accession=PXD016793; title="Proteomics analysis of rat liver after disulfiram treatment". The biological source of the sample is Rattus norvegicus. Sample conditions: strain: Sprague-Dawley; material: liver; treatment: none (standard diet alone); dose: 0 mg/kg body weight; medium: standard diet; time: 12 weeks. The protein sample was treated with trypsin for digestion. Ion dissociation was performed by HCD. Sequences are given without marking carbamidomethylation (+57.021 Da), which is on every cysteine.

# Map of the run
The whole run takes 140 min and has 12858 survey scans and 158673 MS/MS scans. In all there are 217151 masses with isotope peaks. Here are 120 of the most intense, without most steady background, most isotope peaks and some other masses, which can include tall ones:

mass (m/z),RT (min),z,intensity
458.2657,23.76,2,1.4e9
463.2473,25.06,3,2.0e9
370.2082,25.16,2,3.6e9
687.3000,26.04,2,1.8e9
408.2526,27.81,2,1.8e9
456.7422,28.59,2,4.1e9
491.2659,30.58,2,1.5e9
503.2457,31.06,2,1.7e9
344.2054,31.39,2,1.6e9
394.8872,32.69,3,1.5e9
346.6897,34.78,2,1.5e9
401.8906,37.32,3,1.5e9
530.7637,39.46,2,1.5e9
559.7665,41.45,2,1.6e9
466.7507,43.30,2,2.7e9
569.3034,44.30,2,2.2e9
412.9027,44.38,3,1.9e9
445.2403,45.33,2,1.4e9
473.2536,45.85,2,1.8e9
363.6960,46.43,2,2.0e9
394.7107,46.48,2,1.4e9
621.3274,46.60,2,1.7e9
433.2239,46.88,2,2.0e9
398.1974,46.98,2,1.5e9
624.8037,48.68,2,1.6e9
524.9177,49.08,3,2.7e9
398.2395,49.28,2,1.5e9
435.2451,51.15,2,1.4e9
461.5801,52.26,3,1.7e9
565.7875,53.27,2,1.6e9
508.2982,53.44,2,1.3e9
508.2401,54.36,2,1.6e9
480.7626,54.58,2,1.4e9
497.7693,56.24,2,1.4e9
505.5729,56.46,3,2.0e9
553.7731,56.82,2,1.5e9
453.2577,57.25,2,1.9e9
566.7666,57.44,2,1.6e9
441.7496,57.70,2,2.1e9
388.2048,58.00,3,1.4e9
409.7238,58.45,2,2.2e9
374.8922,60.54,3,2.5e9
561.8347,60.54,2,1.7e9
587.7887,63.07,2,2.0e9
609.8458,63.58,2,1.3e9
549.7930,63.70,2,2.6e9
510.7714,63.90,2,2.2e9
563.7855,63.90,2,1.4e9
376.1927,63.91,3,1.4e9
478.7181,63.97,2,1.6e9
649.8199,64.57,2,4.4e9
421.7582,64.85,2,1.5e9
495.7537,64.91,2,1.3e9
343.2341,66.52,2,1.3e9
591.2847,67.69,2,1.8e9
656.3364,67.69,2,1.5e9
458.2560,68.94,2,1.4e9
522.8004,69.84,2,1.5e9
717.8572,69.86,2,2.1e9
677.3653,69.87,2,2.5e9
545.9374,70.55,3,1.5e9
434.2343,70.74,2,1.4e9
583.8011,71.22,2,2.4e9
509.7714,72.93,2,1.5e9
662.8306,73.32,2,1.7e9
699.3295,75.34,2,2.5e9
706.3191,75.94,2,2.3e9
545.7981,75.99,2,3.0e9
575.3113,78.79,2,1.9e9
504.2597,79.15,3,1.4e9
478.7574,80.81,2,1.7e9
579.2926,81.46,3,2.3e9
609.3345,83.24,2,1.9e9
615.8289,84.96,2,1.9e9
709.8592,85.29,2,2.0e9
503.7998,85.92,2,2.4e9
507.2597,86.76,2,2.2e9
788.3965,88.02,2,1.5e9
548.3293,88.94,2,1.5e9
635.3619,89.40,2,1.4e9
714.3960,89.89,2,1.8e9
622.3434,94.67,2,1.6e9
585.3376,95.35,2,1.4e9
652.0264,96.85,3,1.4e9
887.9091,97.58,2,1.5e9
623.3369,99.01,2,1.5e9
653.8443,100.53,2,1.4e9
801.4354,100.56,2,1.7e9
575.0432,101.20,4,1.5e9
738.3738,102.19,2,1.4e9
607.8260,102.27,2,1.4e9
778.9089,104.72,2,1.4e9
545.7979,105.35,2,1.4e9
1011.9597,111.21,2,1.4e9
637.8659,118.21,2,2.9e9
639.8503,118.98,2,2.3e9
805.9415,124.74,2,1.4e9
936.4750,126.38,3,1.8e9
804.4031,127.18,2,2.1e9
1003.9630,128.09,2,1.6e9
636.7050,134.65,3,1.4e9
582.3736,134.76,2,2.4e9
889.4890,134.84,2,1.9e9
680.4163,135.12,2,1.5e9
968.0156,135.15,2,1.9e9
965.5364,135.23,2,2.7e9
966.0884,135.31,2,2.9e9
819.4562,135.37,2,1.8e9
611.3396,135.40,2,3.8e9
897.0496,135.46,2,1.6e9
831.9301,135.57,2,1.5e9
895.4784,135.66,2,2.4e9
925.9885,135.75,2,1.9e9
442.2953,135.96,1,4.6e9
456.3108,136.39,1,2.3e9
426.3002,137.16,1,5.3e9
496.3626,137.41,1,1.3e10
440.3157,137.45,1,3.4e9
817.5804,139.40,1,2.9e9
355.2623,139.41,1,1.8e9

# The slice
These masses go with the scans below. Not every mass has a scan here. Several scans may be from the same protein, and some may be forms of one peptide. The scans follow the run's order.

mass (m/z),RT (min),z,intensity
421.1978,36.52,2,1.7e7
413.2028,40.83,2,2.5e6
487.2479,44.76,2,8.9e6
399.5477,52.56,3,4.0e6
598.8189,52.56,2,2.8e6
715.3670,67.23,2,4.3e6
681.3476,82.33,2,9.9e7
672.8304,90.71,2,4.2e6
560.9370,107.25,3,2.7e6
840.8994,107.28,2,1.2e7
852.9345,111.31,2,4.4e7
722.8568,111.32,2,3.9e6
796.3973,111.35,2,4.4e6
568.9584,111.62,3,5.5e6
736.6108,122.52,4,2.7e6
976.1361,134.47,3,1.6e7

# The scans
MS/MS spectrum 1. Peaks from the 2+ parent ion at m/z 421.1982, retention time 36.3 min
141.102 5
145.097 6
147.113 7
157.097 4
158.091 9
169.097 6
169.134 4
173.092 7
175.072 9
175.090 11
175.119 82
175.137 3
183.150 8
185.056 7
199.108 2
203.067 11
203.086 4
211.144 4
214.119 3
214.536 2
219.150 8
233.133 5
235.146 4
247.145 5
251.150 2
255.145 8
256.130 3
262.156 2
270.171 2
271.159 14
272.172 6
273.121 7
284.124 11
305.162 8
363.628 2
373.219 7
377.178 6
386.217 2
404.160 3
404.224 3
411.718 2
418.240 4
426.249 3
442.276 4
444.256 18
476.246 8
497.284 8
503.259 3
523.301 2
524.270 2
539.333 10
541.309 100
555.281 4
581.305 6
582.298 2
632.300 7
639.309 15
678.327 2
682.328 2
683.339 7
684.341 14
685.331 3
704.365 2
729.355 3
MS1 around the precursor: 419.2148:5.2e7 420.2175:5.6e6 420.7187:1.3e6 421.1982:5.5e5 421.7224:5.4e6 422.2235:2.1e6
Proposed sequence: AMYVSDR, good, 95%
Fragment ions:
y(1) 175.12
y(3) 377.18
y(4) 476.25
y(5) 639.31
b(2) 203.09
y(1)-NH3 158.09
y(2)-NH3 273.12
a(2) 175.09

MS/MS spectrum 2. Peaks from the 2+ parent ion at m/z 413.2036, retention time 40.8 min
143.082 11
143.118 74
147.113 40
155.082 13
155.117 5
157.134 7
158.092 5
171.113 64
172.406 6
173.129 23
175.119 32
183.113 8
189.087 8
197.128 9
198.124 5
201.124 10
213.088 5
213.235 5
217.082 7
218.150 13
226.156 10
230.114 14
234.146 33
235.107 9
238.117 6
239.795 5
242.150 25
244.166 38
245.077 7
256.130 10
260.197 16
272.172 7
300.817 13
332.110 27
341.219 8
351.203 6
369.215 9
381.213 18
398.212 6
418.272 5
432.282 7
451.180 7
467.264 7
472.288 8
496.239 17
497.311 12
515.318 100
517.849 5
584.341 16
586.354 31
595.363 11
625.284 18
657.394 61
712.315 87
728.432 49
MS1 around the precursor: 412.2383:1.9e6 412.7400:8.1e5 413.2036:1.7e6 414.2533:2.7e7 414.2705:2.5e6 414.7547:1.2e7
Proposed sequence: ISEDFSK, firm, 99%
Fragment ions:
y(1) 147.11
y(2) 234.15
y(3) 381.21
y(4) 496.24
y(5) 625.28
y(6) 712.32
b(2) 201.12
b(2)-H2O 183.11
a(2) 173.13
int(SED) 332.11

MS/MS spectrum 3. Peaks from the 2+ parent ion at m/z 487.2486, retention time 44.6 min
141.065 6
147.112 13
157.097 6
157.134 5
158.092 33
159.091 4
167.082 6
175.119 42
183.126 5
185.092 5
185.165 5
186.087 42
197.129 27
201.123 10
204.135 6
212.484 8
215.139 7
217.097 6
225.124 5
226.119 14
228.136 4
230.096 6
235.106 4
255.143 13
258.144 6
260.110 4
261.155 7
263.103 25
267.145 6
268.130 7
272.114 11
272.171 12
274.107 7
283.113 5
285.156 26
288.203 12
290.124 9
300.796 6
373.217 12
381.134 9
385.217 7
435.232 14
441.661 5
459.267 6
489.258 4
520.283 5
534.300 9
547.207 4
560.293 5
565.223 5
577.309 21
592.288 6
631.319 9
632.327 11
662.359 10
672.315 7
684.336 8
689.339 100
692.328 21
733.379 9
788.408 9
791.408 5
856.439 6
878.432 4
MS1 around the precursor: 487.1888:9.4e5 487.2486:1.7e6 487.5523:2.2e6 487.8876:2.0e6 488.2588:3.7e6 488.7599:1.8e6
Proposed sequence: NAVPSCGLR, firm, 99%
Fragment ions:
y(1) 175.12
y(2) 288.20
y(5) 592.29
y(6) 689.34
y(7) 788.41
b(2) 186.09
b(3) 285.16
y(6)-NH3 672.32
b(3)-H2O 267.15
b(3)-NH3 268.13
a(2) 158.09

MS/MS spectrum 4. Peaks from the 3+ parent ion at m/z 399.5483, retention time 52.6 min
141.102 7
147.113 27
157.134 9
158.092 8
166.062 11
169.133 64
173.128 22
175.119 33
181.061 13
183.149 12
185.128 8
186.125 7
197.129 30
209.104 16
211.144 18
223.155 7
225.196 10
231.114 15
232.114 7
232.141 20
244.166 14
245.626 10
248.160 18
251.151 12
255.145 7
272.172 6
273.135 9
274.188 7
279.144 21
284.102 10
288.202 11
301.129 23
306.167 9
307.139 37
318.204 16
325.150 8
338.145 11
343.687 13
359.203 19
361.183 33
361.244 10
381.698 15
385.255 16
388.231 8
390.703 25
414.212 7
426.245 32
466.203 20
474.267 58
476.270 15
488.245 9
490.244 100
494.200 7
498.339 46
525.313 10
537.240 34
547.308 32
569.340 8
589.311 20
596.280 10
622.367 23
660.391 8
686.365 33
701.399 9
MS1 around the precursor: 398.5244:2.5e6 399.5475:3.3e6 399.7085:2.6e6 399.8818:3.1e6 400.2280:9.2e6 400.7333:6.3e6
Proposed sequence: AHEQALADLTK, firm, 99%
Fragment ions:
y(1) 147.11
y(2) 248.16
y(3) 361.24
y(4) 476.27
y(5) 547.31
y(6) 660.39
b(2) 209.10
b(3) 338.15
b(4) 466.20
b(5) 537.24
b(7)(2+) 361.18

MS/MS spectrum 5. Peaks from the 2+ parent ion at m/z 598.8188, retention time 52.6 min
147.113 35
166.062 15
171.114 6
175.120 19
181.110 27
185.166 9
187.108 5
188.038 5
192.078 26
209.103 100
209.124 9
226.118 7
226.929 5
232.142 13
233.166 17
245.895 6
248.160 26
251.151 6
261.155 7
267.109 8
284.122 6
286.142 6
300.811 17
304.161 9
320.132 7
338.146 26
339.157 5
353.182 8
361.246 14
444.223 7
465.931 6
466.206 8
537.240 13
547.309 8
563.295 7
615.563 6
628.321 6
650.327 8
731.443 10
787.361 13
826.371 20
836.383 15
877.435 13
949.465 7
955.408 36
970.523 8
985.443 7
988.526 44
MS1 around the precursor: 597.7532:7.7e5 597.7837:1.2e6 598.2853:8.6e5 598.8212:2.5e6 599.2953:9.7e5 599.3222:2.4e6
The same neutral mass as scan 4, at another charge and at about the same time. Shared peaks include that scan's b(2), b(3), b(4), b(5), y(1), y(2), y(3) and y(5).
Proposed sequence: AHEQALADLTK, firm, 99%
Fragment ions:
y(1) 147.11
y(2) 248.16
y(3) 361.25
y(5) 547.31
y(7) 731.44
y(9) 988.53
y(10)(2+) 563.30
b(2) 209.10
b(3) 338.15
b(4) 466.21
b(5) 537.24
b(6) 650.33
b(8) 836.38
b(9) 949.47
y(9)-H2O 970.52
b(3)-H2O 320.13
a(2) 181.11
int(HE) 267.11

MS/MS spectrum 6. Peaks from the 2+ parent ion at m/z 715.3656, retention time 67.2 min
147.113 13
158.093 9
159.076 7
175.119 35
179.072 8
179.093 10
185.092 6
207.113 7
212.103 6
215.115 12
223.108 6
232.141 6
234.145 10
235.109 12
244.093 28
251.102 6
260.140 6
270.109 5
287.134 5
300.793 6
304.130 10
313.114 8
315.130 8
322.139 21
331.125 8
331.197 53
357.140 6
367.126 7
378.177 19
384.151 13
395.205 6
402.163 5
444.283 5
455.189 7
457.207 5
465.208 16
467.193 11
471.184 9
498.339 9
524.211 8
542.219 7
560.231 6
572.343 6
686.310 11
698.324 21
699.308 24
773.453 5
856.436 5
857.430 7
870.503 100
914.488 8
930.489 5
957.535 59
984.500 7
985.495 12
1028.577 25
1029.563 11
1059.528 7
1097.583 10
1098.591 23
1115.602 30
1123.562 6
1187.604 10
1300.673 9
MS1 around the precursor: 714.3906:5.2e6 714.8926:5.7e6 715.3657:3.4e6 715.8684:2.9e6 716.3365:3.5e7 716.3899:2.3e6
Proposed sequence: GDAASASPSSTPLIR, firm, 99%
Fragment ions:
y(1) 175.12
y(4) 498.34
y(7) 773.45
y(8) 870.50
y(9) 957.54
y(10) 1028.58
y(11) 1115.60
b(3) 244.09
b(4) 315.13
b(5) 402.16
b(7) 560.23
y(1)-NH3 158.09
y(11)-H2O 1097.58
y(11)-NH3 1098.59
b(5)-H2O 384.15
b(6)-H2O 455.19
b(7)-H2O 542.22
a(4) 287.13
int(AS) 159.08
int(SP) 185.09
Apparently also in the isolation window: KLQEEIDGALPSK/2 at m/z 714.39, with y(1) 147.11, y(2) 234.15, y(3) 331.20, y(4) 444.28, y(6) 572.34, b(7) 856.44, b(9) 984.50

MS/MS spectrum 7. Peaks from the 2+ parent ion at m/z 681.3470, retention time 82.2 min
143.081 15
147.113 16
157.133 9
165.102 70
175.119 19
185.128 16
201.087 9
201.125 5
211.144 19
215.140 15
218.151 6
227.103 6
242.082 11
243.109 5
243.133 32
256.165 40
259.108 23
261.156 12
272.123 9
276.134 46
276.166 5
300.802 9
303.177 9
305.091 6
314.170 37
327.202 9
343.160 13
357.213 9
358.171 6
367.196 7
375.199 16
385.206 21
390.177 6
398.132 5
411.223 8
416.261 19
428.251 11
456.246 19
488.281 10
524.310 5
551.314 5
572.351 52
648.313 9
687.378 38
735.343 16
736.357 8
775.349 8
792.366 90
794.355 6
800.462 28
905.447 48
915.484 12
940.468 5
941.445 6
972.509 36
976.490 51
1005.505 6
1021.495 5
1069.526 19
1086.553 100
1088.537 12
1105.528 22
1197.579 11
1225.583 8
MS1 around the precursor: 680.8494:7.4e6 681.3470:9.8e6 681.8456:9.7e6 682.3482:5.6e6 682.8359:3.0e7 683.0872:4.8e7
Proposed sequence: FQNGDIDGVLQR, firm, 99%
Fragment ions:
y(1) 175.12
y(2) 303.18
y(3) 416.26
y(5) 572.35
y(6) 687.38
y(7) 800.46
y(8) 915.48
y(9) 972.51
y(10) 1086.55
b(2) 276.13
b(3) 390.18
y(10)-NH3 1069.53
y(11)-NH3 1197.58
b(2)-NH3 259.11
int(DGV) 272.12
int(IDGV) 385.21

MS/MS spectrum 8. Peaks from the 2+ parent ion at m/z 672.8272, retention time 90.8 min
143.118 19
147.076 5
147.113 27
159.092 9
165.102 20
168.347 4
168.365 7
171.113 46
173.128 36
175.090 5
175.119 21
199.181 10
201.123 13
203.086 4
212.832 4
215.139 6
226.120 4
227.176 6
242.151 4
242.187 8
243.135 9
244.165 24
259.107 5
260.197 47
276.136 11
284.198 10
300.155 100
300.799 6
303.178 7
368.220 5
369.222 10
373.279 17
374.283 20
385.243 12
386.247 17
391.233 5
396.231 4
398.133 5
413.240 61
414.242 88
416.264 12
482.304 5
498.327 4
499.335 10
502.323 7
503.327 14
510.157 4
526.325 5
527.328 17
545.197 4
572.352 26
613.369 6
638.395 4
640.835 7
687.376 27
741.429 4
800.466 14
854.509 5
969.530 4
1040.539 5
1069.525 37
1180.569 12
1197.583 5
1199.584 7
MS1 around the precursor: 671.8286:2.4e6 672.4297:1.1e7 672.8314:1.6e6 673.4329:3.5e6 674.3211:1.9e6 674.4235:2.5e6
Compared with scan 7, this peptide measures about 17.04 Da lighter. Recurring here: scan 7's b(2), y(1), y(2), y(3), y(5), y(6) and y(7). Moved by the same mass: scan 7's y(10) to 1069.53.
Proposed sequence: FQN[Ammonia-loss]GDIDGVLQR, fair, 70%
Fragment ions:
y(1) 175.12
y(2) 303.18
y(3) 416.26
y(5) 572.35
y(6) 687.38
y(7) 800.47
y(10) 1069.53
y(11) 1197.58
b(2) 276.14
b(5) 545.20
y(11)-NH3 1180.57
b(2)-NH3 259.11

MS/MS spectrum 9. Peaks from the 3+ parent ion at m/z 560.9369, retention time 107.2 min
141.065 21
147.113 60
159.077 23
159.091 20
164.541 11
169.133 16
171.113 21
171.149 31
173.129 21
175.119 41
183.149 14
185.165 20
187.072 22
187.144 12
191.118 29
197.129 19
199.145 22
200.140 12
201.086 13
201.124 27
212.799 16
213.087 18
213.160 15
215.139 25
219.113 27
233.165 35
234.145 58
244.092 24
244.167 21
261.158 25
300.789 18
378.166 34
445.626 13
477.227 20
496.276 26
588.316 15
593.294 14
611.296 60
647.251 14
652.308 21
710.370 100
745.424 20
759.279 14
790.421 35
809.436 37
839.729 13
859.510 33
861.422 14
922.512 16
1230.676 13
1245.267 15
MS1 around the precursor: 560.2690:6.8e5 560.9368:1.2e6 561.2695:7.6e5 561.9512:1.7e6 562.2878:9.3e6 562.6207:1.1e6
Proposed sequence: GEDQEAELVVDYVSK, firm, 99%
Fragment ions:
y(1) 147.11
y(2) 234.15
y(4) 496.28
y(6) 710.37
y(7) 809.44
b(2) 187.07
b(7) 759.28
y(5)-H2O 593.29
a(2) 159.08
int(VDY) 378.17

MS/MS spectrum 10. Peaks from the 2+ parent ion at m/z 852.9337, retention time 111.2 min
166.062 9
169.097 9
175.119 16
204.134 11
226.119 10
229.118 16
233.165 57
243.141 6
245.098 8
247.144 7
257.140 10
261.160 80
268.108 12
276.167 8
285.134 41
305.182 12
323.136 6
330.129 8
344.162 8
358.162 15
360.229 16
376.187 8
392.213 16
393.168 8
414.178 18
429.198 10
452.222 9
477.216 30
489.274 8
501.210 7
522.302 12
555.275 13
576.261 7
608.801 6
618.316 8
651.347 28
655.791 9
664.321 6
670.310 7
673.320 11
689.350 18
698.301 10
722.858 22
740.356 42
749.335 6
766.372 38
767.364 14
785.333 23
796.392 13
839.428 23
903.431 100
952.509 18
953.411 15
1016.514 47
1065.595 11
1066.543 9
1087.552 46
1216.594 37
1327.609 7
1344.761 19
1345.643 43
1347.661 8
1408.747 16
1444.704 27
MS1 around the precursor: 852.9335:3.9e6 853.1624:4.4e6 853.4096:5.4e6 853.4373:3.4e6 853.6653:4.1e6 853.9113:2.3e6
Proposed sequence: LFVEEAIHDEFVTR, firm, 99%
Fragment ions:
y(1) 175.12
y(2) 276.17
y(4) 522.30
y(5) 651.35
y(6) 766.37
y(7) 903.43
y(7)(2+) 452.22
y(8) 1016.51
y(9) 1087.55
y(10) 1216.59
y(10)(2+) 608.80
y(11) 1345.64
y(11)(2+) 673.32
y(12) 1444.70
y(12)(2+) 722.86
y(13)(2+) 796.39
b(2) 261.16
b(3) 360.23
b(4) 489.27
b(5) 618.32
b(6) 689.35
y(11)-H2O(2+) 664.32
a(2) 233.17
int(VE) 229.12
int(FV) 247.14
int(EEA) 330.13
int(VEE) 358.16
int(FVE) 376.19
int(VEEA) 429.20
Apparently also in the isolation window: FHEFHSPALEDADFDNKPM[Oxidation]VLLVGQYSTGK/4 at m/z 852.91, with y(2) 204.13, b(2) 285.13, y(3) 305.18, y(4) 392.21, b(3) 414.18, y(5) 555.28, b(5) 698.30, y(7) 740.36, b(6) 785.33, y(8) 839.43, y(9) 952.51, y(10) 1065.60, y(13) 1408.75

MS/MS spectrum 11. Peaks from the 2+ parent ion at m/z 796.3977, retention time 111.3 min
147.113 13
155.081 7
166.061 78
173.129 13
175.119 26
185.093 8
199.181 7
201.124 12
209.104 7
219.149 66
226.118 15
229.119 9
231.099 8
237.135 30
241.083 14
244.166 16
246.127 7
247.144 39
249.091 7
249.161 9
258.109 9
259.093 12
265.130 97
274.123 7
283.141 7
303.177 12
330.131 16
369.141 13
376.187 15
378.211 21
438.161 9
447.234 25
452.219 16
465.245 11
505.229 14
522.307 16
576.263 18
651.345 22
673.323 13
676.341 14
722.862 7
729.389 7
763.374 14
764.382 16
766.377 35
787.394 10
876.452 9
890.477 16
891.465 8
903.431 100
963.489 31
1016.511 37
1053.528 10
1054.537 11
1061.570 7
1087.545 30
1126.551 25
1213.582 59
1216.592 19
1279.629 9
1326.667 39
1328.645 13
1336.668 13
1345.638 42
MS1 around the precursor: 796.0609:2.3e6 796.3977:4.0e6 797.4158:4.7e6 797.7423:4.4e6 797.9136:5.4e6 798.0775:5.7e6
Relative to scan 10, this peptide measures about 113.07 Da lighter. Recurring here: scan 10's y(7), y(7)(2+), y(8), y(9), y(10), y(11), y(11)(2+) and y(12)(2+). Shifted by that mass: scan 10's b(6) to 576.26 (b(5) here).
Proposed sequence: FVEEAIHDEFVTR, good, 90%
Fragment ions:
y(1) 175.12
y(4) 522.31
y(5) 651.35
y(6) 766.38
y(7) 903.43
y(7)(2+) 452.22
y(8) 1016.51
y(9) 1087.55
y(10) 1216.59
y(11) 1345.64
y(11)(2+) 673.32
y(12)(2+) 722.86
b(2) 247.14
b(3) 376.19
b(4) 505.23
b(5) 576.26
a(2) 219.15
prec-H2O(2+) 787.39
int(EEA) 330.13

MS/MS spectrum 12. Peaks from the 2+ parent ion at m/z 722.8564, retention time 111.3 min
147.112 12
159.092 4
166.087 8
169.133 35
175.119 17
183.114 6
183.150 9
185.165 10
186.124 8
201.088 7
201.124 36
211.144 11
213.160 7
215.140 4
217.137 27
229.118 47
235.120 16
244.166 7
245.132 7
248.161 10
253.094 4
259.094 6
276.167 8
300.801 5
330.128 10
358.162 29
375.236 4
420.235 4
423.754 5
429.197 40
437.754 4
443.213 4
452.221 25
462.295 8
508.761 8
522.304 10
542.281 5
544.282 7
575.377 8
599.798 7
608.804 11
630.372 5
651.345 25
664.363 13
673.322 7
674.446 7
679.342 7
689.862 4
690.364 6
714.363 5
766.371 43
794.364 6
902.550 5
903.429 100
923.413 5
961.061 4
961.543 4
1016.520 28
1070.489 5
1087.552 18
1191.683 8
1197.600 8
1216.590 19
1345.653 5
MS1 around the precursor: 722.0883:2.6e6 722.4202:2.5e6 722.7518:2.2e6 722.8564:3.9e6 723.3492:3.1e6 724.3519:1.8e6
Compared with scan 11, this peptide measures about 147.08 Da lighter. The peaks in common include scan 11's y(6), y(7), y(7)(2+), y(8), y(9), y(10), y(11) and y(11)(2+).
Proposed sequence: VEEAIHDEFVTR, firm, 99%
Fragment ions:
y(1) 175.12
y(2) 276.17
y(3) 375.24
y(4) 522.30
y(5) 651.35
y(6) 766.37
y(7) 903.43
y(7)(2+) 452.22
y(8) 1016.52
y(8)(2+) 508.76
y(9) 1087.55
y(9)(2+) 544.28
y(10) 1216.59
y(10)(2+) 608.80
y(11) 1345.65
y(11)(2+) 673.32
b(2) 229.12
b(3) 358.16
b(4) 429.20
b(5) 542.28
b(6) 679.34
b(7) 794.36
b(8) 923.41
b(9) 1070.49
y(7)-H2O(2+) 443.21
y(10)-H2O(2+) 599.80
a(2) 201.12
int(EA) 201.09
int(HD) 253.09
int(EE) 259.09
int(EEA) 330.13

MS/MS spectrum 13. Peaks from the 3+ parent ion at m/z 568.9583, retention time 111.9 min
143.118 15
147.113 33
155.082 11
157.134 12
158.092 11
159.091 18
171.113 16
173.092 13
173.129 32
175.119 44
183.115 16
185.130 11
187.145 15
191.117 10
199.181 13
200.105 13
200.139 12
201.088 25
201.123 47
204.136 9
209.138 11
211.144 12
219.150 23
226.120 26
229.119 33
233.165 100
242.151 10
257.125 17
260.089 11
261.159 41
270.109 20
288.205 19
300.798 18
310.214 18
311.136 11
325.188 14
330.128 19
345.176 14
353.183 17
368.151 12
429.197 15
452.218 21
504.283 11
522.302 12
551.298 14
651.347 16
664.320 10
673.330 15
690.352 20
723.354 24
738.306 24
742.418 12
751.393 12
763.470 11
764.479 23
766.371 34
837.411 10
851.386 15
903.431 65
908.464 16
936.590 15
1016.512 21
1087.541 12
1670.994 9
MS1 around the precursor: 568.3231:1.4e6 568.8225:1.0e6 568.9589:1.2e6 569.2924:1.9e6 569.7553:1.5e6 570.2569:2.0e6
Same neutral mass as scan 10, in a different charge state. The peaks in common include that scan's y(1), y(4), y(5), y(6), y(7), y(7)(2+), y(8) and y(9).
Proposed sequence: LFVEEAIHDEFVTR, firm, 99%
Fragment ions:
y(1) 175.12
y(4) 522.30
y(5) 651.35
y(6) 766.37
y(7) 903.43
y(7)(2+) 452.22
y(8) 1016.51
y(9) 1087.54
b(2) 261.16
y(1)-NH3 158.09
y(11)-H2O(2+) 664.32
a(2) 233.17
int(EEA) 330.13
int(VEEA) 429.20

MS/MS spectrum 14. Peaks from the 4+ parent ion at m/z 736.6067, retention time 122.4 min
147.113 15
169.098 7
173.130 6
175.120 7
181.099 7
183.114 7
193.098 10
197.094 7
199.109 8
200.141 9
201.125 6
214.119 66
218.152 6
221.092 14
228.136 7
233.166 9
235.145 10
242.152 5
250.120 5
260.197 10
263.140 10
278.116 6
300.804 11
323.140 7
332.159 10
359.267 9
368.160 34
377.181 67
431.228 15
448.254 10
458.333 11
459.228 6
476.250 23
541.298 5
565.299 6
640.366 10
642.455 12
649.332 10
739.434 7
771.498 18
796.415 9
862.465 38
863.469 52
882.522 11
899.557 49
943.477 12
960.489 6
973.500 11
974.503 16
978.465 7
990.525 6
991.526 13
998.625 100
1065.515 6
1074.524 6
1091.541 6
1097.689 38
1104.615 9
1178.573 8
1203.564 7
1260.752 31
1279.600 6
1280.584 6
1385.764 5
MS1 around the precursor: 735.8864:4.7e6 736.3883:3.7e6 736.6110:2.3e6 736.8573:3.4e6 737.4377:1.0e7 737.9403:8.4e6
Proposed sequence: QVQRPGFFMEPTVFTGVEDHM[Oxidation]YLAK, good, 90%
Fragment ions:
y(1) 147.11
y(2) 218.15
y(10) 1178.57
y(11) 1279.60
b(2) 228.14
b(8) 960.49
b(9) 1091.54
y(2)-NH3 201.13
b(6)-NH3 649.33
b(7)-NH3 796.42
b(8)-NH3 943.48
b(9)-NH3 1074.52
b(10)-NH3 1203.56
a(2) 200.14
Apparently also in the isolation window: VNYVVQEAIVVIK/2 at m/z 737.44, with b(2) 214.12, y(2) 260.20, y(3) 359.27, b(3) 377.18, y(4) 458.33, b(4) 476.25, y(6) 642.46, y(7) 771.50, y(8) 899.56, y(9) 998.63, y(10) 1097.69, y(11) 1260.75

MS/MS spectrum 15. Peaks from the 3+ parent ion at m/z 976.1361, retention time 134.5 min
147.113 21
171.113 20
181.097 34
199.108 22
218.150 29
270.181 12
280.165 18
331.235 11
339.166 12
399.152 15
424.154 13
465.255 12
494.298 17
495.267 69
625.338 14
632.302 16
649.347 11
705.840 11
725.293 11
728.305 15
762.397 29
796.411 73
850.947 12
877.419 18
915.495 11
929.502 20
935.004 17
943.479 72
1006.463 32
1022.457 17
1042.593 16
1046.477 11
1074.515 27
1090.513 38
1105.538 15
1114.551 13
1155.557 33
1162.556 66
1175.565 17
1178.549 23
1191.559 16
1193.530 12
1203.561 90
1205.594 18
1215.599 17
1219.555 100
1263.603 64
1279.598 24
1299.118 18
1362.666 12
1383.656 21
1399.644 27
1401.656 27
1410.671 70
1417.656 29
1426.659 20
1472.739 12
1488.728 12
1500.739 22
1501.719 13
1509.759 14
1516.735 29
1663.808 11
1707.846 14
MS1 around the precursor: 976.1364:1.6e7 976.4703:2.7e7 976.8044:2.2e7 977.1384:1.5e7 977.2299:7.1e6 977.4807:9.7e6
Compared with scan 14, this peptide measures about 17.01 Da lighter. Recurring here: scan 14's y(1) and y(2). Moved by the same mass: scan 14's b(8) to 943.48.
Proposed sequence: [Gln->pyro-Glu]-QVQRPGFFM[Oxidation]EPTVFTGVEDHMYLAK, firm, 99%
Fragment ions:
y(1) 147.11
y(2) 218.15
y(3) 331.24
y(4) 494.30
y(5) 625.34
y(6) 762.40
y(7) 877.42
y(8) 1006.46
y(9) 1105.54
y(10) 1162.56
y(11) 1263.60
y(11)(2+) 632.30
y(12) 1410.67
y(12)(2+) 705.84
y(15) 1707.85
b(3) 339.17
b(4) 495.27
b(6) 649.35
b(7) 796.41
b(8) 943.48
b(9) 1090.51
b(10) 1219.56
b(12) 1417.66
b(13) 1516.74
b(14) 1663.81
b(10)-CH4SO 1155.56
b(12)-H2O 1399.64
a(10) 1191.56
a(13) 1488.73
int(PT-CO) 171.11
int(PT-H2O) 181.10
int(PT) 199.11
int(FM[Oxidation]E) 424.15
int(PGFFM[Oxidation]E) 725.29

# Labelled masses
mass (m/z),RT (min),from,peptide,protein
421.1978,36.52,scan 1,AMYVSDR,Aldh1l2
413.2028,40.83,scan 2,ISEDFSK,Skic2
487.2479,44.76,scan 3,NAVPSCGLR,Ntpcr
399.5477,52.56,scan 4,AHEQALADLTK,Skic2
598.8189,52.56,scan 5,AHEQALADLTK,Skic2
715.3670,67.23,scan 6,GDAASASPSSTPLIR,Skic2
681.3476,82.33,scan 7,FQNGDIDGVLQR,Aldh1l2
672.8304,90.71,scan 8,FQN[Ammonia-loss]GDIDGVLQR (uncertain),"Aldh1l2, if the peptide is right"
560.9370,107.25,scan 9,GEDQEAELVVDYVSK,Aldh1l2
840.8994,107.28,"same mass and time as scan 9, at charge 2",GEDQEAELVVDYVSK,Aldh1l2
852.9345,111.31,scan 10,LFVEEAIHDEFVTR,Aldh1l2
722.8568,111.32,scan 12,VEEAIHDEFVTR,Aldh1l2
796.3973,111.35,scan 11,FVEEAIHDEFVTR,Aldh1l2
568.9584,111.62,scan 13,LFVEEAIHDEFVTR,Aldh1l2
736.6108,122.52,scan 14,QVQRPGFFMEPTVFTGVEDHM[Oxidation]YLAK,Aldh1l2
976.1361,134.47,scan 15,[Gln->pyro-Glu]-QVQRPGFFM[Oxidation]EPTVFTGVEDHMYLAK,Aldh1l2

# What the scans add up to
- Scans 1, 7, 9, 10, 11, 12, 13, 14 and 15: 7 peptides of 10-formyltetrahydrofolate dehydrogenase (Aldh1l2, A0A8I5ZRH3). These scans cover residues 418-432, 734-747, 799-823, 836-847 and 867-873 of its 923 residues. Scan 8 may belong here too.
- Scans 2, 4, 5 and 6: 3 peptides of SKI2 subunit of superkiller complex (Skic2, A0ABK0KVJ4). These scans cover residues 236-250, 778-788 and 938-944 of its 1244 residues.